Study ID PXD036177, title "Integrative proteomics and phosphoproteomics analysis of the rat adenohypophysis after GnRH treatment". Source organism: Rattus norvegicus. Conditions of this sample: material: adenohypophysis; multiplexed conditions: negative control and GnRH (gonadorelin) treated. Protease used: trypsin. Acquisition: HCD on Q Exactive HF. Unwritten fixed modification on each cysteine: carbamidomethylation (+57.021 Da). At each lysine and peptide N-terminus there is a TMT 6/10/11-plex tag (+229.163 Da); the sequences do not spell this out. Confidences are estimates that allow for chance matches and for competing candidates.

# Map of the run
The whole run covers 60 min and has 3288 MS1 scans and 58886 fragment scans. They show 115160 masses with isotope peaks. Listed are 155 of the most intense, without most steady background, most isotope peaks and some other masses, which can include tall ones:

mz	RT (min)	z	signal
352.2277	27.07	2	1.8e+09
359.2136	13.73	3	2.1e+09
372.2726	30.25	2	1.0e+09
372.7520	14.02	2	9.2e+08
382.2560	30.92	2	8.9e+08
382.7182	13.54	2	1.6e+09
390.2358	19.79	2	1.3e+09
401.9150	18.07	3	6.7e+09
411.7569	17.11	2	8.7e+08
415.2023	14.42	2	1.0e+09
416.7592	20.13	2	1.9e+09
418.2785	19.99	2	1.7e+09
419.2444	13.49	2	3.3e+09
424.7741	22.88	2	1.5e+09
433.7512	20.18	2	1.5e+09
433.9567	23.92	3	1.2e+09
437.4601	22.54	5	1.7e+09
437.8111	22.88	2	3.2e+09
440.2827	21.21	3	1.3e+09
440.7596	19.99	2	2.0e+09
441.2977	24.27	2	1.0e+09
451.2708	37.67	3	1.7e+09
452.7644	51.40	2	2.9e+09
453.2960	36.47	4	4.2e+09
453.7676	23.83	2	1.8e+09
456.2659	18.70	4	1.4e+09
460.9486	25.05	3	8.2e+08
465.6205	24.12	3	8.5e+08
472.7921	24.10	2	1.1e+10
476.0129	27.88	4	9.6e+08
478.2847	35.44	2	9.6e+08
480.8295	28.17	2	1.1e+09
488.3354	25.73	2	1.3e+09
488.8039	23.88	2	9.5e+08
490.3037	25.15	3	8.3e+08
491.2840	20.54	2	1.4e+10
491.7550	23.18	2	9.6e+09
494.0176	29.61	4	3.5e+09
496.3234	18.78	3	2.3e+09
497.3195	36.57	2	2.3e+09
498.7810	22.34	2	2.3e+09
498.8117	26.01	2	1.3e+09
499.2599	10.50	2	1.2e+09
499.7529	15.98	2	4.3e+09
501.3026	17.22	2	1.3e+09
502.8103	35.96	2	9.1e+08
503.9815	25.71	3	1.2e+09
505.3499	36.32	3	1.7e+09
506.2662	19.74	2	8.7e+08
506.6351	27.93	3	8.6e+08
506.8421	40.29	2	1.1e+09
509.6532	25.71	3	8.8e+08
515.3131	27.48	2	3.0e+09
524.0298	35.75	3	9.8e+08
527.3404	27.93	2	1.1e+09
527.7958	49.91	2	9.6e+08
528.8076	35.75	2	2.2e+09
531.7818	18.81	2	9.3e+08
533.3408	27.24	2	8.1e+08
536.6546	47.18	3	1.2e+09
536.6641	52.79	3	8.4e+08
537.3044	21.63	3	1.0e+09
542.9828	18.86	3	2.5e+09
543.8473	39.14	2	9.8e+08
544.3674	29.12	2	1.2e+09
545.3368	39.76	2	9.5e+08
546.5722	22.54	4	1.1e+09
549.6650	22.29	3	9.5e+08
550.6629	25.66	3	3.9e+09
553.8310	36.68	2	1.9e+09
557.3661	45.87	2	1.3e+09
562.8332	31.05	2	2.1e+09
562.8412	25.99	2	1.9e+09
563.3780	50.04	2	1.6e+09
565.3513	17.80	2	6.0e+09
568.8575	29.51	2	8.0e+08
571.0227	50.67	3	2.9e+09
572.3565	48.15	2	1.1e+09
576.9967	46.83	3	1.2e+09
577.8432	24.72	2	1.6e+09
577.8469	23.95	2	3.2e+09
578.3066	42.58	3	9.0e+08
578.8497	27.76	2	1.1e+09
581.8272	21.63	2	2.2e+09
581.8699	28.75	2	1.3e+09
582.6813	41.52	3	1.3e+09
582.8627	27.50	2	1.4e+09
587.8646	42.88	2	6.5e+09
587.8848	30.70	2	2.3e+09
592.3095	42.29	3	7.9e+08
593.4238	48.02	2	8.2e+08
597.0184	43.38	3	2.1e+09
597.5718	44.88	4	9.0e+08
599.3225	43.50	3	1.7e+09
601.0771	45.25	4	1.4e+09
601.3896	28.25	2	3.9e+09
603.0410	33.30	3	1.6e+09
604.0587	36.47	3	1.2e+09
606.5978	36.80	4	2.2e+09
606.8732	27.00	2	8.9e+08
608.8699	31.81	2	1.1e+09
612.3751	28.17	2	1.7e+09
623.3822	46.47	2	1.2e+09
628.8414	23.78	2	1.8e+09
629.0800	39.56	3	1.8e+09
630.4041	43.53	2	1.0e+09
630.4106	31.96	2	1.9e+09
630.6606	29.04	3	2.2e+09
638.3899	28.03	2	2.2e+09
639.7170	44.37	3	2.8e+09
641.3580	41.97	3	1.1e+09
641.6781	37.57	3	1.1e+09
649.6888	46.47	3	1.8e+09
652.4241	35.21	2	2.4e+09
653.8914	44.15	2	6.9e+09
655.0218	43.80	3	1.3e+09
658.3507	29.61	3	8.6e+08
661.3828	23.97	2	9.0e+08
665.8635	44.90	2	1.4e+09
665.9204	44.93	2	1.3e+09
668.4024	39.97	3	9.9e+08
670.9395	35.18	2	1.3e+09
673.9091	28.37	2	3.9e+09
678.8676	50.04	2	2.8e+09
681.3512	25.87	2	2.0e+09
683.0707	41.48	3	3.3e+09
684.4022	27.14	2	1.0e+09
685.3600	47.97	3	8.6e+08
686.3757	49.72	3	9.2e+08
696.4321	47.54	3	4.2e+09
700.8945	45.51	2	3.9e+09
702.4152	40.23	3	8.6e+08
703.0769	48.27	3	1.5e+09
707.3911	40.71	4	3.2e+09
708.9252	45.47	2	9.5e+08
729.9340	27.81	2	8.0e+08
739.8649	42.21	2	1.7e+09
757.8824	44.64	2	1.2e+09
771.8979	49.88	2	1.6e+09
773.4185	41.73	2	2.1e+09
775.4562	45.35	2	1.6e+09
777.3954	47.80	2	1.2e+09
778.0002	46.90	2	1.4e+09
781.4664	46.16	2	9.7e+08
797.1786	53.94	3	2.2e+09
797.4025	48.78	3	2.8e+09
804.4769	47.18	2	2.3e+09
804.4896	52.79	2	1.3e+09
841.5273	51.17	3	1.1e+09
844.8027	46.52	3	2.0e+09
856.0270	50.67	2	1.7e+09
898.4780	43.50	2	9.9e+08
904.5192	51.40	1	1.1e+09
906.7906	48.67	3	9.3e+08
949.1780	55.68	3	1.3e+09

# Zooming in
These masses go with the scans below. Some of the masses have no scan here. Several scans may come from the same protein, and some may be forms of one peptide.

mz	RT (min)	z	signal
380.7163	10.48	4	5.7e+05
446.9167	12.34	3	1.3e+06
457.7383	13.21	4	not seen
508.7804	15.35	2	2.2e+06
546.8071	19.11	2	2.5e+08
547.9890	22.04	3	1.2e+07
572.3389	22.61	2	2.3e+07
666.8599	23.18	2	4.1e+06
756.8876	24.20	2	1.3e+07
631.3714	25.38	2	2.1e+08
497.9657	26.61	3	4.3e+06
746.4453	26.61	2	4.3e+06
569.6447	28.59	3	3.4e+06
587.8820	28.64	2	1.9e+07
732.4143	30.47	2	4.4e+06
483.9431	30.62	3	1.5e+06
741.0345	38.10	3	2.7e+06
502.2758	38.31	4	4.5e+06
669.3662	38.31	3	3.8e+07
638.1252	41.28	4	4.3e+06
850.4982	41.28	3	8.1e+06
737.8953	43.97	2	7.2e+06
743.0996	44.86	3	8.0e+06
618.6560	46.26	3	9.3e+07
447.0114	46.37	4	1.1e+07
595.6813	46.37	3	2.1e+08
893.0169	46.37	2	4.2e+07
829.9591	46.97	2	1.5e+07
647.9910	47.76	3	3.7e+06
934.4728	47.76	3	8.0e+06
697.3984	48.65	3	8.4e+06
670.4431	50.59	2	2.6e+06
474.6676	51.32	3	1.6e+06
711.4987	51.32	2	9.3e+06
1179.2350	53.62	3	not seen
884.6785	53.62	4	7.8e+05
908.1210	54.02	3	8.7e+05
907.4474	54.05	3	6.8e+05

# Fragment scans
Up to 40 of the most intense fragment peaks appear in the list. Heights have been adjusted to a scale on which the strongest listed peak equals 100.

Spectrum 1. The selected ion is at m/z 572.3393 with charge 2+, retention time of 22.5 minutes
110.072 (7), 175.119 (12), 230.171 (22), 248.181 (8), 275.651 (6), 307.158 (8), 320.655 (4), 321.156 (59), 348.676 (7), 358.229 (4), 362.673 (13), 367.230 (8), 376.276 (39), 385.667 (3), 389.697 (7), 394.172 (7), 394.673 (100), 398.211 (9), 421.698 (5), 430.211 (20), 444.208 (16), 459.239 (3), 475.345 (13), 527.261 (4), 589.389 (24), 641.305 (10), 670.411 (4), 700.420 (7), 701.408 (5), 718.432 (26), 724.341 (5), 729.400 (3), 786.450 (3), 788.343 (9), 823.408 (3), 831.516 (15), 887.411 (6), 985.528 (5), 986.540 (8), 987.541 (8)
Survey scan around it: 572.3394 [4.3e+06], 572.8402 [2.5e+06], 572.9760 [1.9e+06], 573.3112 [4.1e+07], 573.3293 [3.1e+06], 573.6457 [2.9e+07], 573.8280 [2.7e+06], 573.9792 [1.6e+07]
Sequence: QLQAIGER
How sure: 90%
Protein: WASH complex subunit 1 (Washc1, B2RYF7)
Peak identities: y1 = 175.12, whole tag = 230.17, b1 = 358.23, b4 = 670.41, y7 = 786.45
Further peaks fit a co-eluting peptide: HCNM(ox)VLENVK, 3+, precursor 573.31. Ions: y1 = 376.28, y2 = 475.35, b2 = 527.26, y3 = 589.39, b3 = 641.31, y4 = 718.43, b4 = 788.34, y5 = 831.52, b5 = 887.41

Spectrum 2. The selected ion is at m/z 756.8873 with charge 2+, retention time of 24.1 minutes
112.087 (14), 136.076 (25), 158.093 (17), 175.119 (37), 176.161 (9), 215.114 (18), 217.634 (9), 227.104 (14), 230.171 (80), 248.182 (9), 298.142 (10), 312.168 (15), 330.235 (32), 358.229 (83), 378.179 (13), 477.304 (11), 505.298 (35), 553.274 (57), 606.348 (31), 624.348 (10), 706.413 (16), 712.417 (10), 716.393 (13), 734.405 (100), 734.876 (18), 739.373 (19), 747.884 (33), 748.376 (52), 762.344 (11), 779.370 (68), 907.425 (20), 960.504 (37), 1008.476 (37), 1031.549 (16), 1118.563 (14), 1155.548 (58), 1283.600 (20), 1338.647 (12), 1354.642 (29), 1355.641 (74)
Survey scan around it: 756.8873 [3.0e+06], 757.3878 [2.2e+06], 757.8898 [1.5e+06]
Sequence: QFTQPEASYGR
How sure: 99%
Protein: Drebrin-like protein (Dbnl, Q9JHL4)
Peak identities: immonium R-NH3 = 112.09, immonium Y = 136.08, y1-NH3 = 158.09, y1 = 175.12, y2-NH3 = 215.11, int. PE = 227.10, whole tag = 230.17, int. PEA = 298.14, a1 = 330.24, b1 = 358.23, y3-NH3 = 378.18, a2 = 477.30, b2 = 505.30, y5 = 553.27, b3 = 606.35, a4 = 706.41, b4-H2O = 716.39, b4 = 734.41, precursor-H2O^2 = 747.88, precursor-NH3^2 = 748.38, y7-NH3 = 762.34, y7 = 779.37, y8 = 907.43, b6 = 960.50, y9 = 1008.48, b7 = 1031.55, b8 = 1118.56, y10 = 1155.55, b10 = 1338.65

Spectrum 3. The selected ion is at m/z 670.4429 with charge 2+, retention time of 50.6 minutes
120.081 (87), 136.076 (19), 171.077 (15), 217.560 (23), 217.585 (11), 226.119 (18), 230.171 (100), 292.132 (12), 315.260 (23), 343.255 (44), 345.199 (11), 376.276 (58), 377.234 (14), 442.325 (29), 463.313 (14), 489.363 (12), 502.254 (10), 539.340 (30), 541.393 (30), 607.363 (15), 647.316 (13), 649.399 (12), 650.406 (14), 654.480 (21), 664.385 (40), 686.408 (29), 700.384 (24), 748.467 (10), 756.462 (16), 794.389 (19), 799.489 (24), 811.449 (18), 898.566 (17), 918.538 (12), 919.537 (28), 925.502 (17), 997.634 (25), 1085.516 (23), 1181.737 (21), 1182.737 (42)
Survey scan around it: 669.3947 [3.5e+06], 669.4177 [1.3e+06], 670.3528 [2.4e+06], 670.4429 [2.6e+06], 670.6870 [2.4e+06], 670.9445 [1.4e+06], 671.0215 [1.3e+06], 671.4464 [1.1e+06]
Sequence: IVVLFYK
How sure: 99%
Protein: eIF5-mimic protein 1 (Bzw2, Q9WTT7) (or a close relative)
Peak identities: immonium F = 120.08, immonium Y = 136.08, whole tag = 230.17, a1 = 315.26, b1 = 343.26, y1 = 376.28, b2 = 442.33, y2 = 539.34, b3 = 541.39, b4 = 654.48, y3 = 686.41, y4 = 799.49, y5 = 898.57, y6 = 997.63

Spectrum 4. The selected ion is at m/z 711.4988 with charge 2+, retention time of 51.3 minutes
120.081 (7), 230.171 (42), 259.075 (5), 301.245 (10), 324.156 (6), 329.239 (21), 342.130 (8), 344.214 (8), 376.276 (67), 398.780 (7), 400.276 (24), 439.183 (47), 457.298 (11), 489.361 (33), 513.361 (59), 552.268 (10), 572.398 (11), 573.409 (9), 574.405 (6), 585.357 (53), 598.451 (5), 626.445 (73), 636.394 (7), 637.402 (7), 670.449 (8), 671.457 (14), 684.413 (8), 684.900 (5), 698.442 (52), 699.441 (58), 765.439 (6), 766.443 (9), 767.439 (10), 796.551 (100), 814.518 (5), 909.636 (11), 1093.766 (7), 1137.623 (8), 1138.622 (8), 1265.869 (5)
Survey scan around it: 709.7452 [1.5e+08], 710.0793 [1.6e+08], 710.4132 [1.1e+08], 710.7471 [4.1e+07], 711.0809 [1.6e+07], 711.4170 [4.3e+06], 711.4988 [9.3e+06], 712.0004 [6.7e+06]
Sequence: VALLPPILK
How sure: 99%
Protein: Capping protein regulator and myosin 1 linker 1 (Carmil1, A0A8I6A2B1)
Peak identities: whole tag = 230.17, a1 = 301.25, b1 = 329.24, y1 = 376.28, y5^2 = 398.78, b2 = 400.28, y2 = 489.36, b3 = 513.36, a4 = 598.45, b4 = 626.45, y5 = 796.55, y6 = 909.64, y8 = 1093.77

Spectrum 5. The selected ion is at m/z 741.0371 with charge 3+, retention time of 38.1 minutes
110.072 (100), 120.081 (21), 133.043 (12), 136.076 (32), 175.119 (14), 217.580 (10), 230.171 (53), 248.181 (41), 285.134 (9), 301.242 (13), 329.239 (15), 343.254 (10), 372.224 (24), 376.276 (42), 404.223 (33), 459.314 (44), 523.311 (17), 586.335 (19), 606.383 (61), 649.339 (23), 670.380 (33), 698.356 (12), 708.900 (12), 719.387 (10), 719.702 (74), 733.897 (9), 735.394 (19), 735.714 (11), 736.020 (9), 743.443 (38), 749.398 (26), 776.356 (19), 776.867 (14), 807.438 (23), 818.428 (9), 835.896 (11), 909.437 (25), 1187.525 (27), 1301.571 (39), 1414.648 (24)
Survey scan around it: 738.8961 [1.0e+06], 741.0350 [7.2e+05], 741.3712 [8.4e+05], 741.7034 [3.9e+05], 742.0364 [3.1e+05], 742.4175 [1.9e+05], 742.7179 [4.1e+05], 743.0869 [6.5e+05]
Sequence: VQEYCYDNIHFM(ox)K
How sure: 99%
Protein: eIF5-mimic protein 1 (Bzw2, Q9WTT7)
Peak identities: immonium H = 110.07, immonium F = 120.08, immonium C(cam) = 133.04, immonium Y = 136.08, whole tag = 230.17, int. HF = 285.13, a1 = 301.24, b1 = 329.24, y4-CH4SO^2 = 372.22, y1 = 376.28, y4^2 = 404.22, y2-CH4SO = 459.31, y2 = 523.31, b3 = 586.34, y3-CH4SO = 606.38, y3 = 670.38, precursor-CH4SO^3 = 719.70, y4-CH4SO = 743.44, b4 = 749.40, b10^2 = 776.36, y4 = 807.44, b5 = 909.44, b7 = 1187.53, b8 = 1301.57, b9 = 1414.65

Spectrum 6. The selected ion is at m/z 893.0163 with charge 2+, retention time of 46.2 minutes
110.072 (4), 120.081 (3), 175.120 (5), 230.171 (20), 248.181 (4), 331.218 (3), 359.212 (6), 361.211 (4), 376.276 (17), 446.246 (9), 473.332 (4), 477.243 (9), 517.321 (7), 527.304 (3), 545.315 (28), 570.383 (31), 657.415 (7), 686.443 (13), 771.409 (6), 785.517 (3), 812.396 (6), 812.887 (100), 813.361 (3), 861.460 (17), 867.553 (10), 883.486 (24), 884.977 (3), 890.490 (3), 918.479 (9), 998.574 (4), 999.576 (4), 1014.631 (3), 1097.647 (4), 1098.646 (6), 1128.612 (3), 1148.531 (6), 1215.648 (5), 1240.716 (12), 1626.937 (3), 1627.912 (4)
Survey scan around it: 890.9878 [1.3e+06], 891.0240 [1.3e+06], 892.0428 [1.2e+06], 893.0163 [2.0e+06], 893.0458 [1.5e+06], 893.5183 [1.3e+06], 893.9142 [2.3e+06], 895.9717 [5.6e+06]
Sequence: ESVPEFPLSPPK
How sure: 99%
Protein: Stathmin (Stmn1, P13668)
Peak identities: immonium F = 120.08, whole tag = 230.17, a1 = 331.22, b1 = 359.21, y1 = 376.28, b2 = 446.25, y2 = 473.33, a3 = 517.32, b3-H2O = 527.30, b3 = 545.32, y3 = 570.38, y4 = 657.42, b5 = 771.41, y6 = 867.55, a6 = 890.49, b6 = 918.48, b8 = 1128.61, b9 = 1215.65, y9 = 1240.72

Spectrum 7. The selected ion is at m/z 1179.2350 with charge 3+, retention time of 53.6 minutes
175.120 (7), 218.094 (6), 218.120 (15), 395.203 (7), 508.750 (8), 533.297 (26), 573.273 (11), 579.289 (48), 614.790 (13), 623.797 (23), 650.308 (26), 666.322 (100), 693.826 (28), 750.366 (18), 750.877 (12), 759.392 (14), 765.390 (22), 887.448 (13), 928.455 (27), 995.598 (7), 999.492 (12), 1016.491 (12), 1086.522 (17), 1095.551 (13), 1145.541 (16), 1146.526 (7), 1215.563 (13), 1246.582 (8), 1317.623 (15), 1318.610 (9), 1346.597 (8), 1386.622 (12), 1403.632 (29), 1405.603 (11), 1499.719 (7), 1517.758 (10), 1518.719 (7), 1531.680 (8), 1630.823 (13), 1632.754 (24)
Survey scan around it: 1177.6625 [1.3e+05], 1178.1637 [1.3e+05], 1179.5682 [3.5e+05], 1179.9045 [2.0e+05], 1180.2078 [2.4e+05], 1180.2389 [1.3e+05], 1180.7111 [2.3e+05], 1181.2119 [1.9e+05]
Sequence: AMTPEQEETASLLSSVTQGMESAYVSPSGYR
How sure: 99%
Protein: Rab GTPase-binding effector protein 1 (Rabep1, O35550)
Peak identities: y1 = 175.12, y3 = 395.20, b3 = 533.30, y5 = 579.29, y6 = 666.32, b5 = 759.39, y7 = 765.39, b6 = 887.45, y8 = 928.46, y9 = 999.49, b7 = 1016.49, y10 = 1086.52, b8 = 1145.54, y11 = 1215.56, b9 = 1246.58, b10 = 1317.62, y12 = 1346.60, y13 = 1403.63, b12-H2O = 1499.72, b12 = 1517.76, y14 = 1531.68, b13 = 1630.82, y15 = 1632.75

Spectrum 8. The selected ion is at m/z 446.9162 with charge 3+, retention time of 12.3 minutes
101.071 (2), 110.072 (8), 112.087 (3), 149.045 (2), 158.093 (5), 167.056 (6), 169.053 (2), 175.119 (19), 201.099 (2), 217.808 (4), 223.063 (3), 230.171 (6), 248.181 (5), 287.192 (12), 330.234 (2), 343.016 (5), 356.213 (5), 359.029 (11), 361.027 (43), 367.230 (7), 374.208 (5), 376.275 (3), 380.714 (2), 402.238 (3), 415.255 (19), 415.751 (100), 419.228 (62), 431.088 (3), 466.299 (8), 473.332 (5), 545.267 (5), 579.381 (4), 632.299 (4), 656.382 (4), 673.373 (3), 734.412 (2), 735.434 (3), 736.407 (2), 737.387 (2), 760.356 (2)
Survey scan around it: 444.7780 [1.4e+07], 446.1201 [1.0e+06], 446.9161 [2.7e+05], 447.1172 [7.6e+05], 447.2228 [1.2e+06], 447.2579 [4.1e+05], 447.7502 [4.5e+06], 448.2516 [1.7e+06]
Sequence: HVIQSPSADR
How sure: 99%
Protein: S-phase cyclin A-associated protein in the ER (Scaper, A0ABK0M1U7)
Peak identities: immonium Q = 101.07, immonium H = 110.07, immonium R-NH3 = 112.09, y1-NH3 = 158.09, y1 = 175.12, whole tag = 230.17, b1 = 367.23, b2 = 466.30, y5 = 545.27, b3 = 579.38, y6 = 632.30, y7 = 760.36

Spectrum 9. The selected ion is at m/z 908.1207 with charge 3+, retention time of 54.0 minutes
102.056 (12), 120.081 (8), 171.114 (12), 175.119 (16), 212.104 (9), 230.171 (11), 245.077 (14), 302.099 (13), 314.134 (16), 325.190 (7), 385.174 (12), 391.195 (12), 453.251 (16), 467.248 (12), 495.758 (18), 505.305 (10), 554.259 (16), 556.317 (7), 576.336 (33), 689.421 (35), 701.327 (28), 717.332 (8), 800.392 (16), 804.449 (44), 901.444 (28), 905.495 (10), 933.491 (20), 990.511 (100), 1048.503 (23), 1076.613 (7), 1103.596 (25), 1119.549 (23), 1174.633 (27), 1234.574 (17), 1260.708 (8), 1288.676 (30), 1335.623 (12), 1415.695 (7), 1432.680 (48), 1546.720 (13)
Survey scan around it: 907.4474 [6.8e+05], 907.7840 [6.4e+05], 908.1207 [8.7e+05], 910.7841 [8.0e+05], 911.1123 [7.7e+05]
Sequence: AGFALDEGLANPTDAFTVFYSER selected as M+2
How sure: 99%
Protein: Aminoacylase-1A (Acy1a, Q6AYS7) (or a close relative)
Peak identities: immonium E = 102.06, immonium F = 120.08, int. GL = 171.11, y1 = 175.12, int. NP = 212.10, whole tag = 230.17, int. DE = 245.08, int. DEG = 302.10, int. PTD = 314.13, int. PTDA = 385.17, y3 = 391.20, y4 = 554.26, b4 = 576.34, b5 = 689.42, y5 = 701.33, y6 = 800.39, b6 = 804.45, y7 = 901.44, a7 = 905.50, b7 = 933.49, b8 = 990.51, y8 = 1048.50, b9 = 1103.60, y9 = 1119.55, b10 = 1174.63, y10 = 1234.57, b11 = 1288.68, y11 = 1335.62, y12 = 1432.68, y13 = 1546.72

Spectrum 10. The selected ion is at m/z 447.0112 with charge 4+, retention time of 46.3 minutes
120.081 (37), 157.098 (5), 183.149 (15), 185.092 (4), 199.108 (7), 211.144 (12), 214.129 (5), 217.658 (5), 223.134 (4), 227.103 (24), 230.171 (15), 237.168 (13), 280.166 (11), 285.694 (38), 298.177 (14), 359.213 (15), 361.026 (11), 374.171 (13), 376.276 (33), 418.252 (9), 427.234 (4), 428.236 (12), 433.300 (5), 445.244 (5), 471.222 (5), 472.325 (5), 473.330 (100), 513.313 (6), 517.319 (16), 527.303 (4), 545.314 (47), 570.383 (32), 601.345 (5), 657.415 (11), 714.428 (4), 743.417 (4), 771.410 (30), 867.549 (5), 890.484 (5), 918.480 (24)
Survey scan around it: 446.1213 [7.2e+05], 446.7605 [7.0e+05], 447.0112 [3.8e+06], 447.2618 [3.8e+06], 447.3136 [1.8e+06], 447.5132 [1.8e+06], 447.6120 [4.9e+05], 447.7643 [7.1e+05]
The same neutral mass as scan 6, in a different charge state and at about the same time. Recurring here: scan 6's b3, b5, b6, y1, y2, y3, y4 and y6.
Sequence: ESVPEFPLSPPK
How sure: 99%
Protein: Stathmin (Stmn1, P13668)
Peak identities: immonium F = 120.08, int. SP-CO = 157.10, int. PL-CO = 183.15, int. SP = 185.09, int. PE-CO = 199.11, int. PL = 211.14, int. PE = 227.10, whole tag = 230.17, y2^2 = 237.17, int. PLS-H2O = 280.17, y3^2 = 285.69, int. PLS = 298.18, b1 = 359.21, int. PEF = 374.17, y1 = 376.28, a2 = 418.25, b2-H2O = 428.24, int. FPLS = 445.24, int. PEFP = 471.22, y2 = 473.33, a3 = 517.32, b3-H2O = 527.30, b3 = 545.31, y3 = 570.38, y4 = 657.42, a5 = 743.42, b5 = 771.41, y6 = 867.55, a6 = 890.48, b6 = 918.48

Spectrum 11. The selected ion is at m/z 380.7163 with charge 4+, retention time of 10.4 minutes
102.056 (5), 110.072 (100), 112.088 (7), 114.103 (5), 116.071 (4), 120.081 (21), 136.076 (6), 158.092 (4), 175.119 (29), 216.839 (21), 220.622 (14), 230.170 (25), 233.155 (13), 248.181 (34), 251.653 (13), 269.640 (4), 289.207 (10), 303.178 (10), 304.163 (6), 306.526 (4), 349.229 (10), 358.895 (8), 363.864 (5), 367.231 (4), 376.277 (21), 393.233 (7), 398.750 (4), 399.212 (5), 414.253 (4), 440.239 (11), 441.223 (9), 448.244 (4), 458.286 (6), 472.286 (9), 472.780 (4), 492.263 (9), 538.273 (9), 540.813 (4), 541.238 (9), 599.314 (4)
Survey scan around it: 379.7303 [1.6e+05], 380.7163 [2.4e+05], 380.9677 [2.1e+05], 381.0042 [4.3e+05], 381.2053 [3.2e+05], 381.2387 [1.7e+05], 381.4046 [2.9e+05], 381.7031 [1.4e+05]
Sequence: ERPALFHHQR
How sure: 98%
Protein: Zinc finger protein 324 (Zfp324, D3ZB44)
Peak identities: immonium E = 102.06, immonium H = 110.07, immonium R-NH3 = 112.09, immonium F = 120.08, y1-NH3 = 158.09, y1 = 175.12, y3^2 = 220.62, whole tag = 230.17, y2 = 303.18, b5^2 = 398.75, y3 = 440.24, b6^2 = 472.29, b7^2 = 540.81

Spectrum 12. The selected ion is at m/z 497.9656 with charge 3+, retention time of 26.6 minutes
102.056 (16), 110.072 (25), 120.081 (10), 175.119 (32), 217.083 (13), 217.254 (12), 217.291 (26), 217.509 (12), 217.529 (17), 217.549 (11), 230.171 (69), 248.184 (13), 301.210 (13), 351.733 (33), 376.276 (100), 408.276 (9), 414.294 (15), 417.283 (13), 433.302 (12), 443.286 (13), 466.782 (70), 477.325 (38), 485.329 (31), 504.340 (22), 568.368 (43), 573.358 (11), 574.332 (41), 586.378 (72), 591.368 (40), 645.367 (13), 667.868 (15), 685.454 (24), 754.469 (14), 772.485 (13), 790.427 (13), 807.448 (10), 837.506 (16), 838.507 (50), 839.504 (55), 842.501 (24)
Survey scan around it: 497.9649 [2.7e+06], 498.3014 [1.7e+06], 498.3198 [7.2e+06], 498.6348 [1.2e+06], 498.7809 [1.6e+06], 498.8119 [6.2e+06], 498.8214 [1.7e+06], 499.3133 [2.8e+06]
Sequence: AIATVSENTK
How sure: 99%
Protein: Rab GTPase-binding effector protein 1 (Rabep1, O35550)
Peak identities: immonium E = 102.06, int. SE = 217.08, whole tag = 230.17, b1 = 301.21, y1 = 376.28, b2 = 414.29, y2 = 477.33, b3 = 485.33, b4-H2O = 568.37, y3-H2O = 573.36, y3-NH3 = 574.33, b4 = 586.38, y3 = 591.37, b5 = 685.45, b6-H2O = 754.47, b6 = 772.49, y5-NH3 = 790.43, y5 = 807.45

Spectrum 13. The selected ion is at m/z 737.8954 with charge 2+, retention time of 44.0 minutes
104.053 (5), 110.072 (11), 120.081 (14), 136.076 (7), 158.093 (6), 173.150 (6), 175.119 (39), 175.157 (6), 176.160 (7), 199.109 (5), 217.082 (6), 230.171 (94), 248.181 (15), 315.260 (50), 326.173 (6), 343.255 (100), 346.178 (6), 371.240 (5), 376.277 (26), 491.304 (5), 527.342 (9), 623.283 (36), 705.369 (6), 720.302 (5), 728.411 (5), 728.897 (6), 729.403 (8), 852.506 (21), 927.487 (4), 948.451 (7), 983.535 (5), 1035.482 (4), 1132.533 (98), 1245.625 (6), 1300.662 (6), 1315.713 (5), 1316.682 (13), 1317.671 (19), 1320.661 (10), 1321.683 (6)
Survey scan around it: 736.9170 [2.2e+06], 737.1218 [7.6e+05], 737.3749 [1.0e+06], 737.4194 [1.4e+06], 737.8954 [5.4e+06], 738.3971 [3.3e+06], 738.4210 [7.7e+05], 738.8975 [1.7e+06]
Sequence: LPSPLDMTSER
How sure: 99%
Protein: Elongation factor-like GTPase 1 (Efl1, A6JCK4)
Peak identities: immonium M = 104.05, y1-NH3 = 158.09, y1 = 175.12, int. SE = 217.08, whole tag = 230.17, a1 = 315.26, int. PLD = 326.17, b1 = 343.26, b3 = 527.34, y5 = 623.28, y6-H2O = 720.30, b6 = 852.51, y8 = 948.45, y9 = 1035.48, y10 = 1132.53, b10 = 1300.66

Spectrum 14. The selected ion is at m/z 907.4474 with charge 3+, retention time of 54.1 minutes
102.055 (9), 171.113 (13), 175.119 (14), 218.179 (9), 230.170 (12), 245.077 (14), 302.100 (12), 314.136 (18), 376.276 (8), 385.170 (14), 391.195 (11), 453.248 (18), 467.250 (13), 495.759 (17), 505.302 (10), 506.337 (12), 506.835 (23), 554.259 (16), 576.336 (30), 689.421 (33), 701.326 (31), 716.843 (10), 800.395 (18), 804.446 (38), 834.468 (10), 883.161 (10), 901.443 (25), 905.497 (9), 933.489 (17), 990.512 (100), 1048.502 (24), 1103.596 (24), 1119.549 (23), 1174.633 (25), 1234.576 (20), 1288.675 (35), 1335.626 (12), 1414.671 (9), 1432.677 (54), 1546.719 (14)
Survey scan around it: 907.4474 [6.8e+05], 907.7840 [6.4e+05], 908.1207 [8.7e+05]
Sequence: AGFALDEGLANPTDAFTVFYSER
How sure: 90%
Protein: Aminoacylase-1A (Acy1a, Q6AYS7) (or a close relative)
Peak identities: immonium E = 102.06, int. GL = 171.11, y1 = 175.12, whole tag = 230.17, int. DE = 245.08, int. DEG = 302.10, int. PTD = 314.14, int. PTDA = 385.17, y3 = 391.20, b3 = 505.30, y4 = 554.26, b4 = 576.34, b5 = 689.42, y5 = 701.33, y12^2 = 716.84, y6 = 800.40, b6 = 804.45, y7 = 901.44, a7 = 905.50, b7 = 933.49, b8 = 990.51, y8 = 1048.50, b9 = 1103.60, y9 = 1119.55, b10 = 1174.63, y10 = 1234.58, b11 = 1288.68, y11 = 1335.63, y12-H2O = 1414.67, y12 = 1432.68, y13 = 1546.72

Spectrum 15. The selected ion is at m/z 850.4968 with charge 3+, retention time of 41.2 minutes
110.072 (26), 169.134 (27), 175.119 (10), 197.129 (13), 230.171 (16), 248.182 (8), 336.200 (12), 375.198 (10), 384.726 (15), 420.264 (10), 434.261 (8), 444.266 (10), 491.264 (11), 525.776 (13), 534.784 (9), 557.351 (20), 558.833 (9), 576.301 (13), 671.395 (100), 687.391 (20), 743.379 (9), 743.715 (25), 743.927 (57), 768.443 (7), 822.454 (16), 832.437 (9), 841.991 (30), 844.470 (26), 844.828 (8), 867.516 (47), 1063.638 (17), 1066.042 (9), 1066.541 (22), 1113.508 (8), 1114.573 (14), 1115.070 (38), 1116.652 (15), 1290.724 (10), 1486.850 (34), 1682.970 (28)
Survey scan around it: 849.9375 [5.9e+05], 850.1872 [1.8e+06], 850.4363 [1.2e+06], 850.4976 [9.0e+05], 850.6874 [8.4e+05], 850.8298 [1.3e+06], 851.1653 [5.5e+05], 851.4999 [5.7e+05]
Sequence: DVLNPVPVPVSSPTTTKPSR
How sure: 90%
Protein: La ribonucleoprotein 4 (Larp4, A0A8I6ABX4)
Peak identities: int. PV-CO = 169.13, y1 = 175.12, int. PV = 197.13, whole tag = 230.17, b2 = 444.27, b3 = 557.35, y8^2 = 558.83, b4 = 671.40, y12^2 = 743.93, b5 = 768.44, y14^2 = 841.99, precursor-NH3^3 = 844.83, b6 = 867.52, b8 = 1063.64, y8 = 1116.65, y10 = 1290.72, y12 = 1486.85, y14 = 1682.97

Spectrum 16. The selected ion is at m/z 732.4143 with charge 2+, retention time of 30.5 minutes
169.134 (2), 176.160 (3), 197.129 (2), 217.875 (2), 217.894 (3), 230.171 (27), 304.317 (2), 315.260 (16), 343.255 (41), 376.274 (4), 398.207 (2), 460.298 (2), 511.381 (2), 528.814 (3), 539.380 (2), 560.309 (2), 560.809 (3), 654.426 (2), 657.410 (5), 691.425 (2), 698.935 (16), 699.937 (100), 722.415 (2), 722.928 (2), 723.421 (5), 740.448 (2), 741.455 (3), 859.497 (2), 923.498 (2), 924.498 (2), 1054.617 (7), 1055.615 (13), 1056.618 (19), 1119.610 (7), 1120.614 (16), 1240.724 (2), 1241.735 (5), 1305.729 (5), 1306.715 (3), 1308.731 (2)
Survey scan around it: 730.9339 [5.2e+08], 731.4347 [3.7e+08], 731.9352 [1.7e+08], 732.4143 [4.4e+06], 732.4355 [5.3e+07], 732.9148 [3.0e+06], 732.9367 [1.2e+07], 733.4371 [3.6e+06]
Sequence: not identified

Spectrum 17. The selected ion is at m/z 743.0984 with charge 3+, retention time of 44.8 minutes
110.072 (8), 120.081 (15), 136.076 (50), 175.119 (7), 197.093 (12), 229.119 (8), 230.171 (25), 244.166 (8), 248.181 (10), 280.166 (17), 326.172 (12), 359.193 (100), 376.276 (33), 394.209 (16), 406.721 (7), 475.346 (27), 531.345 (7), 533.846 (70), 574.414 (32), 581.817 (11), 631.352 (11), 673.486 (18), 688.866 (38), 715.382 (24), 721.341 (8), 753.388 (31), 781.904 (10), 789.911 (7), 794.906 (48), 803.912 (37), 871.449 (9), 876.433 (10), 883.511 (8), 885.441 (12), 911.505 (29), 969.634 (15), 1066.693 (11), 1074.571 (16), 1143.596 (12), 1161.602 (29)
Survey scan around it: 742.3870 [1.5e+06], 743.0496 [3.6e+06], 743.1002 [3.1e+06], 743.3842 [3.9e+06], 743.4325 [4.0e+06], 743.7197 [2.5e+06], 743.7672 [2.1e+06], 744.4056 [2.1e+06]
Sequence: LEEGGPVYSPPAQVVVK
How sure: 99%
Protein: Mitochondrial proton/calcium exchanger protein (Letm1, Q5XIN6)
Peak identities: immonium Y = 136.08, whole tag = 230.17, y1 = 376.28, int. PPAQ = 394.21, y2 = 475.35, y8^2 = 533.85, y3 = 574.41, y4 = 673.49, b5 = 715.38, a7 = 883.51, b7 = 911.51, y7 = 969.63, y8 = 1066.69, b8 = 1074.57, b9-H2O = 1143.60, b9 = 1161.60

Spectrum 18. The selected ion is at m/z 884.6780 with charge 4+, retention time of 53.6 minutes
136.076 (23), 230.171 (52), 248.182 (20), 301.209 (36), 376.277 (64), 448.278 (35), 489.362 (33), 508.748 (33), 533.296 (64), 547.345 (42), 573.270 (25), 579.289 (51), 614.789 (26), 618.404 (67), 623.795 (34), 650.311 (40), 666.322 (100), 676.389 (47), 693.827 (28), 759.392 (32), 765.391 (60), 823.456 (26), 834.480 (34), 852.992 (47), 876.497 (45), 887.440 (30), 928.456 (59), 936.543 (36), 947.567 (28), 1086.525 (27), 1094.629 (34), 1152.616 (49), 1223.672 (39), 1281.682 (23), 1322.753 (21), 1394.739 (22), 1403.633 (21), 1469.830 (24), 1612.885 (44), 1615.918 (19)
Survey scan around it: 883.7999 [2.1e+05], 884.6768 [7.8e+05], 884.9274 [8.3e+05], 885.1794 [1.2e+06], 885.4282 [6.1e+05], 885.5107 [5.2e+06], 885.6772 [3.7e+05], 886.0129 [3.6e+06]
Same neutral mass as scan 7, in a different charge state and at about the same time. Shared peaks include scan 7's b3, b5, y5, y6, y7, y8, y10 and y13.
Sequence: AMTPEQEETASLLSSVTQGMESAYVSPSGYR
How sure: 90%
Protein: Rab GTPase-binding effector protein 1 (Rabep1, O35550)
Peak identities: immonium Y = 136.08, whole tag = 230.17, b1 = 301.21, b3 = 533.30, y5 = 579.29, y6 = 666.32, b5 = 759.39, y7 = 765.39, y8 = 928.46, y10 = 1086.53, y13 = 1403.63

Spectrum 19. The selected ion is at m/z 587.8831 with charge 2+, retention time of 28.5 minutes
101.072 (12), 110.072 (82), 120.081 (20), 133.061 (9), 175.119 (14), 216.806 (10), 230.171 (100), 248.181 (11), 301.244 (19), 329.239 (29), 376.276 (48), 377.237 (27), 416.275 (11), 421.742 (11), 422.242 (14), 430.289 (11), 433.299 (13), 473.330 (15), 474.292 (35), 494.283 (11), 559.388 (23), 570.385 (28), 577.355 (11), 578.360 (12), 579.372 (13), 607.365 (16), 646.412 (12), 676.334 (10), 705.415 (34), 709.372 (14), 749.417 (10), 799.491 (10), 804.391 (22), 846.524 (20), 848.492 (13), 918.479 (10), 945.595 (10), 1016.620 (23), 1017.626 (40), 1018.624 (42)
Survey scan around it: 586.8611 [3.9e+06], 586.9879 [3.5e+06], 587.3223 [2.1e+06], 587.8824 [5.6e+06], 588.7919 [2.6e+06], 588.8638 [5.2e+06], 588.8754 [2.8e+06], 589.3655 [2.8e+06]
Sequence: VSLAQAK
How sure: 95%
Protein: WASH complex subunit 1 (Washc1, B2RYF7)
Peak identities: immonium Q = 101.07, whole tag = 230.17, a1 = 301.24, b1 = 329.24, y1 = 376.28, b2 = 416.28, y2-NH3 = 430.29, precursor-NH3^2 = 579.37, y4 = 646.41, b6 = 799.49, y6 = 846.52

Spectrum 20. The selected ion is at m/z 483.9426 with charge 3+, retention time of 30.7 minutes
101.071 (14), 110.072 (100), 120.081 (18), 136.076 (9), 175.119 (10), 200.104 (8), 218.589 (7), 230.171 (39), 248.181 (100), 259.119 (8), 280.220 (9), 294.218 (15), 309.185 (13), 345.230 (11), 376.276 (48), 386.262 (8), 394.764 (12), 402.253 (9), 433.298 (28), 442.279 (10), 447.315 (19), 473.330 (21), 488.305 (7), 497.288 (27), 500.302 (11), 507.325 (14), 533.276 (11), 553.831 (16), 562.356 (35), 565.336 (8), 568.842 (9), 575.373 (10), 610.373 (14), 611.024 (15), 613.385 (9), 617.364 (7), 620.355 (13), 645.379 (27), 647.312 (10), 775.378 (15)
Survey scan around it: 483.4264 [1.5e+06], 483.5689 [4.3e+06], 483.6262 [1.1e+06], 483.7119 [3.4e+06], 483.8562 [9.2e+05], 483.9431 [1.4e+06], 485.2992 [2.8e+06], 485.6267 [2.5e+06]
Sequence: SSENQIWK
How sure: 99%
Protein: Zinc finger CCCH-type containing 7B (Zc3h7b, A0ABK0L6W0)
Peak identities: immonium Q = 101.07, whole tag = 230.17, y1 = 376.28, y4^2 = 402.25, b3 = 533.28, y2 = 562.36, b4 = 647.31, b5 = 775.38

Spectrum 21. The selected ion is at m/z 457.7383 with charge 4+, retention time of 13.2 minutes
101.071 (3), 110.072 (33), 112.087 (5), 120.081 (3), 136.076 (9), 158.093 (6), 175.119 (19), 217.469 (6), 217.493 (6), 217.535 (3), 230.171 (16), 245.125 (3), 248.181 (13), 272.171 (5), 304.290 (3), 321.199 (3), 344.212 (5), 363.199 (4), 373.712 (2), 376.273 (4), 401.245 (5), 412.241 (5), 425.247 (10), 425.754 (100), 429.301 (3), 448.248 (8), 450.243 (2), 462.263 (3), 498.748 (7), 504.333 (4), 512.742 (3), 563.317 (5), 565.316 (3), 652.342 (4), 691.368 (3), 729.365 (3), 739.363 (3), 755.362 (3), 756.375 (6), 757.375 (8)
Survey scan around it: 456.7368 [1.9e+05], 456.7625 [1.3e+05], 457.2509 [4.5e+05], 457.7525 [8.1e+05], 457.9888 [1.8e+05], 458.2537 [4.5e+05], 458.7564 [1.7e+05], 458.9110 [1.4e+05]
Sequence: NHYQDHIQTVTSR
How sure: 99%
Protein: Transmembrane protein 184C (Tmem184c, Q810F5)
Peak identities: immonium Q = 101.07, immonium H = 110.07, immonium R-NH3 = 112.09, immonium Y = 136.08, y1-NH3 = 158.09, y1 = 175.12, whole tag = 230.17, y2-NH3 = 245.13, b1 = 344.21, y3 = 363.20, y4 = 462.26, b6^2 = 512.74, y5 = 563.32, y6 = 691.37, b4-NH3 = 755.36

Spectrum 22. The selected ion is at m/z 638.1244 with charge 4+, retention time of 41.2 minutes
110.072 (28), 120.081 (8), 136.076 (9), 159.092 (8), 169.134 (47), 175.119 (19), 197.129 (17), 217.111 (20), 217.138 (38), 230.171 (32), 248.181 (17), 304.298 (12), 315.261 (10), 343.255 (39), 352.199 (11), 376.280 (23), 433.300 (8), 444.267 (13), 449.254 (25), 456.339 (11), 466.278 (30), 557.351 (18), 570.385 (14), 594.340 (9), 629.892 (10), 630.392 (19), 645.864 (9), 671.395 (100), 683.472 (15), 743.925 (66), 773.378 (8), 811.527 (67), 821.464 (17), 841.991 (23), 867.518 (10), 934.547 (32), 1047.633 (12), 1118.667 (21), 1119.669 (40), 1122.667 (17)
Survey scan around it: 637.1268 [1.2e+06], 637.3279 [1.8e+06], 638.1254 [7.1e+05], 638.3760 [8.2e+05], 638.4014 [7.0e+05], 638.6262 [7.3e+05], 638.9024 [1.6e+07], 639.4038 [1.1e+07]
The same neutral mass as scan 15, at another charge and at about the same time. Shared peaks include that scan's b2, b3, b4, b6, y1, y12^2 and y14^2.
Sequence: DVLNPVPVPVSSPTTTKPSR
How sure: 90%
Protein: La ribonucleoprotein 4 (Larp4, A0A8I6ABX4)
Peak identities: y1 = 175.12, whole tag = 230.17, b2 = 444.27, b3 = 557.35, y10^2 = 645.86, b4 = 671.40, y12^2 = 743.93, y14^2 = 841.99, b6 = 867.52
Further peaks fit a co-eluting peptide: LLNIQPPPR, 2+, precursor 638.90. Ions: b2 = 456.34, y4 = 466.28, b3 = 570.39, y5 = 594.34, b4 = 683.47, b5 = 811.53, y7 = 821.46, y8 = 934.55

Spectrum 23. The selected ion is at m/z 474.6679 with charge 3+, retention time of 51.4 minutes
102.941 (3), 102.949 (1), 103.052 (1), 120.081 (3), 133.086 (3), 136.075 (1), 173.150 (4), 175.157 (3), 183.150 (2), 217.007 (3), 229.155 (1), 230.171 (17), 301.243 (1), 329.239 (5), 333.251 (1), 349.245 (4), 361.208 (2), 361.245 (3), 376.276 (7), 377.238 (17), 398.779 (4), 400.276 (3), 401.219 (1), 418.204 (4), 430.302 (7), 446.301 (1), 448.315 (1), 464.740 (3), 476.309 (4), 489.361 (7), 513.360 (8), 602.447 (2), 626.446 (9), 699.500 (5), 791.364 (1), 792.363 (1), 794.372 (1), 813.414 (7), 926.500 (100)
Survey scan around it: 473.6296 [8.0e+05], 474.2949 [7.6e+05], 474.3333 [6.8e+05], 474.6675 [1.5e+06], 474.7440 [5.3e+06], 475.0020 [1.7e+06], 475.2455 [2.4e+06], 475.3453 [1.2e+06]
The same neutral mass as scan 4, at another charge and at about the same time. The peaks in common include scan 4's b1, b2, b3, b4, y1, y2 and y5^2.
Sequence: VALLPPILK
How sure: 99%
Protein: Capping protein regulator and myosin 1 linker 1 (Carmil1, A0A8I6A2B1)
Peak identities: whole tag = 230.17, a1 = 301.24, b1 = 329.24, y1 = 376.28, y5^2 = 398.78, b2 = 400.28, y2 = 489.36, b3 = 513.36, y3 = 602.45, b4 = 626.45, y4 = 699.50

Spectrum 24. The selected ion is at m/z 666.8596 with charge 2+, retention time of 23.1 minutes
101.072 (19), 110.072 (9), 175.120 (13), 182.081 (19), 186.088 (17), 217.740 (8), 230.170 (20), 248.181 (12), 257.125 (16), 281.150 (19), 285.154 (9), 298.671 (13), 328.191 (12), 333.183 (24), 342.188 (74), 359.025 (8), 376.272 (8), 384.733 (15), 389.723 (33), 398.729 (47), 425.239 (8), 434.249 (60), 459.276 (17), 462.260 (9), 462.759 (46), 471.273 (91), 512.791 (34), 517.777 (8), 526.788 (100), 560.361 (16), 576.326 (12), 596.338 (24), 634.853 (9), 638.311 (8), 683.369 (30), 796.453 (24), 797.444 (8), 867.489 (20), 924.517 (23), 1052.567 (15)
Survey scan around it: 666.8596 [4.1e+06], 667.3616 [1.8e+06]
Sequence: TQHSLAGQVY
How sure: 99%
Protein: WASH complex subunit 1 (Washc1, B2RYF7)
Peak identities: immonium Q = 101.07, immonium H = 110.07, y1 = 182.08, int. GQ = 186.09, whole tag = 230.17, int. AGQ = 257.13, y2 = 281.15, int. GQV = 285.15, b5-H2O^2 = 389.72, b5^2 = 398.73, b6-H2O^2 = 425.24, b6^2 = 434.25, b2 = 459.28, b7^2 = 462.76, b8^2 = 526.79, b9^2 = 576.33, b3 = 596.34, b4 = 683.37, b5 = 796.45, b6 = 867.49, b7 = 924.52, b8 = 1052.57

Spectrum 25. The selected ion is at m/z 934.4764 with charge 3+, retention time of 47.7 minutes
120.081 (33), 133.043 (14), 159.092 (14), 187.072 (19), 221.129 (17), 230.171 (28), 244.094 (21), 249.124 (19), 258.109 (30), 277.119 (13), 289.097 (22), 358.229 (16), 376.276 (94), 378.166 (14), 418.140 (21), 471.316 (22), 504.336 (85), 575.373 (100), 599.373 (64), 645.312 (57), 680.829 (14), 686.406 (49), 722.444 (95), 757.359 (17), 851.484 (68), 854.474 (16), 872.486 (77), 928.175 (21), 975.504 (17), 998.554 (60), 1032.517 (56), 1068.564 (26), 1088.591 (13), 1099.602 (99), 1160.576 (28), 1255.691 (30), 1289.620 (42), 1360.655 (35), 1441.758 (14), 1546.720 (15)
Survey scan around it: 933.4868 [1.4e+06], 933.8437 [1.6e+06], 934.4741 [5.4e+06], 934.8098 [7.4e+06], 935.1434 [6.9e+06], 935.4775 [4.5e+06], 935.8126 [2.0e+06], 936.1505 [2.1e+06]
Sequence: QLQSWCQEAGEGVTFEFAQK
How sure: 99%
Protein: Aminoacylase-1A (Acy1a, Q6AYS7) (or a close relative)
Peak identities: immonium F = 120.08, immonium C(cam) = 133.04, immonium W = 159.09, int. GE = 187.07, int. TF-CO = 221.13, whole tag = 230.17, int. GEG = 244.09, int. TF = 249.12, int. QE = 258.11, int. FE = 277.12, int. CQ = 289.10, b1 = 358.23, y1 = 376.28, int. TFE = 378.17, int. CQE = 418.14, b2 = 471.32, y2 = 504.34, y3 = 575.37, b3 = 599.37, b4 = 686.41, y4 = 722.44, y5 = 851.48, b5-H2O = 854.47, b5 = 872.49, y6 = 998.55, b6 = 1032.52, y7 = 1099.60, b7 = 1160.58, y9 = 1255.69, b8 = 1289.62, b9 = 1360.66, y11 = 1441.76, b11 = 1546.72

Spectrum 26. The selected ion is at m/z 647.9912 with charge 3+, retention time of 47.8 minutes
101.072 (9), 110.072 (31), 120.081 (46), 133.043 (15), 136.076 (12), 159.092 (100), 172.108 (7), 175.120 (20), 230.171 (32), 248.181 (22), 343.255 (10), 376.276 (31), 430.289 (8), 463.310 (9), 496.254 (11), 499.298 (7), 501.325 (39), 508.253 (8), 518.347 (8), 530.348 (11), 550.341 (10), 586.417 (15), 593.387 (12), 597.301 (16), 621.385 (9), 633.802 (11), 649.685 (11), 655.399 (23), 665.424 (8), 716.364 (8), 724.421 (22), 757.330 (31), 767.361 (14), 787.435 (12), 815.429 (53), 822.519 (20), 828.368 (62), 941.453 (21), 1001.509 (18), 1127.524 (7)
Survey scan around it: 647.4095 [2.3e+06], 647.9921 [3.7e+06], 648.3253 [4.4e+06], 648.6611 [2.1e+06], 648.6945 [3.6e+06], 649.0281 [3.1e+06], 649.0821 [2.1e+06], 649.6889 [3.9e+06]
Sequence: LSAPGCWLACTSFSR
How sure: 99%
Protein: Proteolipid protein 2 (Plp2, Q6P742)
Peak identities: immonium F = 120.08, immonium C(cam) = 133.04, immonium W = 159.09, y1 = 175.12, whole tag = 230.17, b1 = 343.26, b2 = 430.29, y4 = 496.25, b3 = 501.33, y5 = 597.30, b5 = 655.40, y6 = 757.33, a6 = 787.44, b6 = 815.43, y7 = 828.37, y8 = 941.45, b7 = 1001.51, y9 = 1127.52

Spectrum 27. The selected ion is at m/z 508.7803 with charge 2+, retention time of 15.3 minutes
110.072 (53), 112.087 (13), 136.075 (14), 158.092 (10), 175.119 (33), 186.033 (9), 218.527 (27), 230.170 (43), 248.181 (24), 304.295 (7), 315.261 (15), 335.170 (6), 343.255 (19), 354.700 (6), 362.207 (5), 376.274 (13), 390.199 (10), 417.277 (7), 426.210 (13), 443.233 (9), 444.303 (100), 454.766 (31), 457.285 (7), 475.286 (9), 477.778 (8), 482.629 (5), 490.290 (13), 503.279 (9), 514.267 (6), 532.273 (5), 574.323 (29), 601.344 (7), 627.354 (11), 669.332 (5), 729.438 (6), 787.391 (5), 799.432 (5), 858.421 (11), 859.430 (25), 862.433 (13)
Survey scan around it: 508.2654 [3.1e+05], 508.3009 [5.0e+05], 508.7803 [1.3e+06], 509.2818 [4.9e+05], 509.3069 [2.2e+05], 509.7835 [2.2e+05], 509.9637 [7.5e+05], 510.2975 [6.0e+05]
Sequence: CLAPGGGR
How sure: 95%
Protein: Rho guanine nucleotide exchange factor 40 (Arhgef40, A0A8I5ZUE2)
Peak identities: immonium R-NH3 = 112.09, y1-NH3 = 158.09, y1 = 175.12, whole tag = 230.17, a1 = 362.21, b1 = 390.20, y5-NH3 = 426.21, y5 = 443.23, a2 = 475.29, b2 = 503.28, y6 = 514.27, b3 = 574.32, y7 = 627.35

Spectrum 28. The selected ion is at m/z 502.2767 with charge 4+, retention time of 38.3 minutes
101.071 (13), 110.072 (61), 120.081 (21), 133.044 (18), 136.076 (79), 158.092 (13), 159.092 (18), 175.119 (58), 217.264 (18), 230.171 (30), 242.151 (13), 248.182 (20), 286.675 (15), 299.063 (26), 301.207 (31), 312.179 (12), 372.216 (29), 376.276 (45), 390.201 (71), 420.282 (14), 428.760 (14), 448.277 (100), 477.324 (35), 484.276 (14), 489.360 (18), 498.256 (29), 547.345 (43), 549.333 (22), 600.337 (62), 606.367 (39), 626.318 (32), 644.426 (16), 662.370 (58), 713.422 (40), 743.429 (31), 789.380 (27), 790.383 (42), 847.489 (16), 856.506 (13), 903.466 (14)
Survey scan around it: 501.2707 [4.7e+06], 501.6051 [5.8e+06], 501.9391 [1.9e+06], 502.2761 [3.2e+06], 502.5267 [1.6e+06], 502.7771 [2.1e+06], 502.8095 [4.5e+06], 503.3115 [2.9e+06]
Sequence: AFVDSCLQLHETK
How sure: 99%
Protein: Long-chain specific acyl-CoA dehydrogenase, mitochondrial (Acadl, P15650)
Peak identities: immonium Q = 101.07, immonium H = 110.07, immonium F = 120.08, immonium C(cam) = 133.04, whole tag = 230.17, int. LQ = 242.15, b1 = 301.21, y4^2 = 372.22, y1 = 376.28, a2 = 420.28, y5^2 = 428.76, b2 = 448.28, y2 = 477.32, y6-NH3^2 = 484.28, b3 = 547.35, y7^2 = 549.33, y3 = 606.37, b4 = 662.37, y4 = 743.43, y5 = 856.51
Further peaks fit a co-eluting peptide: CPLLYQWHR, 3+, precursor 501.27. Ions: y1 = 175.12, y2 = 312.18, y3 = 498.26, b3 = 600.34, y4 = 626.32, b4 = 713.42, y5 = 789.38

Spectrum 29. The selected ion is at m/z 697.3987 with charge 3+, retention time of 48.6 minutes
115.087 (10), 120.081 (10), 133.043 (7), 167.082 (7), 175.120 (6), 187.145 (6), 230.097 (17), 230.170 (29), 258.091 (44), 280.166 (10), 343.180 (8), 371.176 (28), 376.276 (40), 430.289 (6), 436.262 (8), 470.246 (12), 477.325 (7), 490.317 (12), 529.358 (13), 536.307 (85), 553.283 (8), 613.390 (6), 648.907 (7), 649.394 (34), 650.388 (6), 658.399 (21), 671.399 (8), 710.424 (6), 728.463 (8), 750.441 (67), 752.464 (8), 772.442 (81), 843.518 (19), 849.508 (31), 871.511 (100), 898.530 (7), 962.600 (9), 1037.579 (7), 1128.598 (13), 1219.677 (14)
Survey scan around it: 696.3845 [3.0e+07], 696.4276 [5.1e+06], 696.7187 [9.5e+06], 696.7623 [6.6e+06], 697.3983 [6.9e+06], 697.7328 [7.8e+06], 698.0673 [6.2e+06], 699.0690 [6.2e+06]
Sequence: LSVENVPCIVTLCK
How sure: 99%
Protein: Ribosomal RNA-processing protein 42 (Exosc7, A0ABK0M8G9)
Peak identities: immonium C(cam) = 133.04, int. PC-CO = 230.10, whole tag = 230.17, int. PC = 258.09, int. PCI = 371.18, y1 = 376.28, b2 = 430.29, int. VPCI = 470.25, b3 = 529.36, y2 = 536.31, y3 = 649.39, b4 = 658.40, y4 = 750.44, b5 = 772.44, a6 = 843.52, y5 = 849.51, b6 = 871.51, y6 = 962.60, b8 = 1128.60, y8 = 1219.68

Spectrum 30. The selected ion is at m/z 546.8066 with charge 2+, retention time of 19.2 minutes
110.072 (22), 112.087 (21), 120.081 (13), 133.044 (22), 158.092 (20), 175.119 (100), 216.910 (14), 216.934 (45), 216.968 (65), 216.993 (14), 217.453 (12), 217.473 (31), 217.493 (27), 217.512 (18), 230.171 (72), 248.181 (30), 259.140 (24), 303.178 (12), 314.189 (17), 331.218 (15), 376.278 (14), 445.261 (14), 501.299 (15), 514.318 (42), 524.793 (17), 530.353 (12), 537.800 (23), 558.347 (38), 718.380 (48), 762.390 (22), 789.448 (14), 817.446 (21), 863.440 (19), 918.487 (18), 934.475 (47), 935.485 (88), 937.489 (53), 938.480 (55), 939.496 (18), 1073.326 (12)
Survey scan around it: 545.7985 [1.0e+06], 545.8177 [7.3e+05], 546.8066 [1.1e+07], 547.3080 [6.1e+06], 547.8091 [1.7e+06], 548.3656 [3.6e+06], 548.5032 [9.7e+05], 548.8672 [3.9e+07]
Sequence: TNICVTR
How sure: 80%
Other candidates: something else - 20%
Protein: Long-chain specific acyl-CoA dehydrogenase, mitochondrial (Acadl, P15650), if the peptide is right
Peak identities: immonium R-NH3 = 112.09, immonium C(cam) = 133.04, y1-NH3 = 158.09, y1 = 175.12, whole tag = 230.17, y2-NH3 = 259.14, b1 = 331.22, b2 = 445.26, a3 = 530.35, precursor-H2O^2 = 537.80, b3 = 558.35, b4 = 718.38, y6 = 762.39, a5 = 789.45, b5 = 817.45, b6 = 918.49

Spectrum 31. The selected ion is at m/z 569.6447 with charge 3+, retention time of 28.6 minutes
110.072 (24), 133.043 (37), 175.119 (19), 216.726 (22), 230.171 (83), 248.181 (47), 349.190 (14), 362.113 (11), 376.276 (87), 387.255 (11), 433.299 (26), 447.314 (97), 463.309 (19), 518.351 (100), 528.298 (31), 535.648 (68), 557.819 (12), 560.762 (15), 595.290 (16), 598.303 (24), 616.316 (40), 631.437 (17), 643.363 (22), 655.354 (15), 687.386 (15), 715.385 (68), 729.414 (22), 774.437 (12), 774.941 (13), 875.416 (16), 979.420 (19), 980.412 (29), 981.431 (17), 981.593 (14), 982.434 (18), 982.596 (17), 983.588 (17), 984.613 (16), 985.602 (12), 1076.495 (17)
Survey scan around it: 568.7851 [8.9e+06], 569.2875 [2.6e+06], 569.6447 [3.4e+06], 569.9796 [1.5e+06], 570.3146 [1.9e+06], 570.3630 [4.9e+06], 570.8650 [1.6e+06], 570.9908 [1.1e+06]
Sequence: DSPSVCSNLAAK
How sure: 99%
Protein: Zinc finger CCCH-type containing 7B (Zc3h7b, A0ABK0L6W0)
Peak identities: immonium C(cam) = 133.04, whole tag = 230.17, int. CSN = 362.11, y1 = 376.28, y2 = 447.31, y3 = 518.35, b4-H2O = 598.30, b4 = 616.32, y4 = 631.44, a5 = 687.39, b5 = 715.39, b6 = 875.42, b8 = 1076.50

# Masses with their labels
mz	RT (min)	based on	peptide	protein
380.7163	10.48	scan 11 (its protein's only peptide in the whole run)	ERPALFHHQR	Zfp324 (rests on one peptide)
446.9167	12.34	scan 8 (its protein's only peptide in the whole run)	HVIQSPSADR	Scaper (rests on one peptide)
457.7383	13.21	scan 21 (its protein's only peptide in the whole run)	NHYQDHIQTVTSR	Tmem184c (rests on one peptide)
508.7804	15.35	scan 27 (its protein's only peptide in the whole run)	CLAPGGGR	Arhgef40 (rests on one peptide)
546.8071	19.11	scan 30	TNICVTR (uncertain)	Acadl, if the peptide is right
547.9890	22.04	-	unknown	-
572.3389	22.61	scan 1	QLQAIGER	Washc1
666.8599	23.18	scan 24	TQHSLAGQVY	Washc1
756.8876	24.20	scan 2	QFTQPEASYGR	Dbnl
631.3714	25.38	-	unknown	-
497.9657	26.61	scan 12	AIATVSENTK	Rabep1
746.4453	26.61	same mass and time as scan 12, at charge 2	AIATVSENTK	Rabep1
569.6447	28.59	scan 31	DSPSVCSNLAAK	Zc3h7b
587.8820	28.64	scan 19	VSLAQAK	Washc1
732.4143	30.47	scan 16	unknown	-
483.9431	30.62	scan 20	SSENQIWK	Zc3h7b
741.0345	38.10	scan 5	VQEYCYDNIHFM(ox)K	Bzw2
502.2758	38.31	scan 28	AFVDSCLQLHETK	Acadl
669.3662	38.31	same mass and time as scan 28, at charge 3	AFVDSCLQLHETK	Acadl
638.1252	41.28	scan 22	DVLNPVPVPVSSPTTTKPSR	Larp4
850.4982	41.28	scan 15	DVLNPVPVPVSSPTTTKPSR	Larp4
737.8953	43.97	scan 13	LPSPLDMTSER	Efl1
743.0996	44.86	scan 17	LEEGGPVYSPPAQVVVK	Letm1
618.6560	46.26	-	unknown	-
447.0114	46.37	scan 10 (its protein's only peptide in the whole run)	ESVPEFPLSPPK	Stmn1 (rests on one peptide)
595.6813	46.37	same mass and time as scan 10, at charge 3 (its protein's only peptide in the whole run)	ESVPEFPLSPPK	Stmn1 (rests on one peptide)
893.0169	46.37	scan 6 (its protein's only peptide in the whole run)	ESVPEFPLSPPK	Stmn1 (rests on one peptide)
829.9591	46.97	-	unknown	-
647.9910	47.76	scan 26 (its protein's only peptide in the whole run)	LSAPGCWLACTSFSR	Plp2 (rests on one peptide)
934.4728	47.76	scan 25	QLQSWCQEAGEGVTFEFAQK	Acy1a (or a close relative)
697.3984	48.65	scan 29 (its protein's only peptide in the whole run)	LSVENVPCIVTLCK	Exosc7 (rests on one peptide)
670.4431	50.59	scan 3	IVVLFYK	Bzw2 (or a close relative)
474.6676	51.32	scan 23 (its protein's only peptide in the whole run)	VALLPPILK	Carmil1 (rests on one peptide)
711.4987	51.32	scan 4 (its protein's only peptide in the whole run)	VALLPPILK	Carmil1 (rests on one peptide)
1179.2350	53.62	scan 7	AMTPEQEETASLLSSVTQGMESAYVSPSGYR	Rabep1
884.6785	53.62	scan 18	AMTPEQEETASLLSSVTQGMESAYVSPSGYR	Rabep1
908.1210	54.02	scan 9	AGFALDEGLANPTDAFTVFYSER selected as M+2	Acy1a (or a close relative)
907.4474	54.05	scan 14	AGFALDEGLANPTDAFTVFYSER	Acy1a (or a close relative)

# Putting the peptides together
- Scans 1, 19 and 24: 3 peptides of WASH complex subunit 1 (Washc1, B2RYF7). These scans cover residues 6-15 and 61-75 of its 475 residues.
- Scans 3 and 5: 2 peptides of eIF5-mimic protein 1 (Bzw2, Q9WTT7). These scans cover residues 346-358 and 363-369 of its 419 residues. 1 of the peptides could also come from a close relative.
- Scans 7, 12 and 18: 2 peptides of Rab GTPase-binding effector protein 1 (Rabep1, O35550). These scans cover residues 90-99 and 478-508 of its 862 residues.
- Scans 9, 14 and 25: 2 peptides of Aminoacylase-1A (Acy1a, Q6AYS7). These scans cover residues 169-191 and 289-308 of its 408 residues. Each could also come from a close relative.
- Scans 20 and 31: 2 peptides of Zinc finger CCCH-type containing 7B (Zc3h7b, A0ABK0L6W0). These scans cover residues 471-478 and 582-593 of its 992 residues.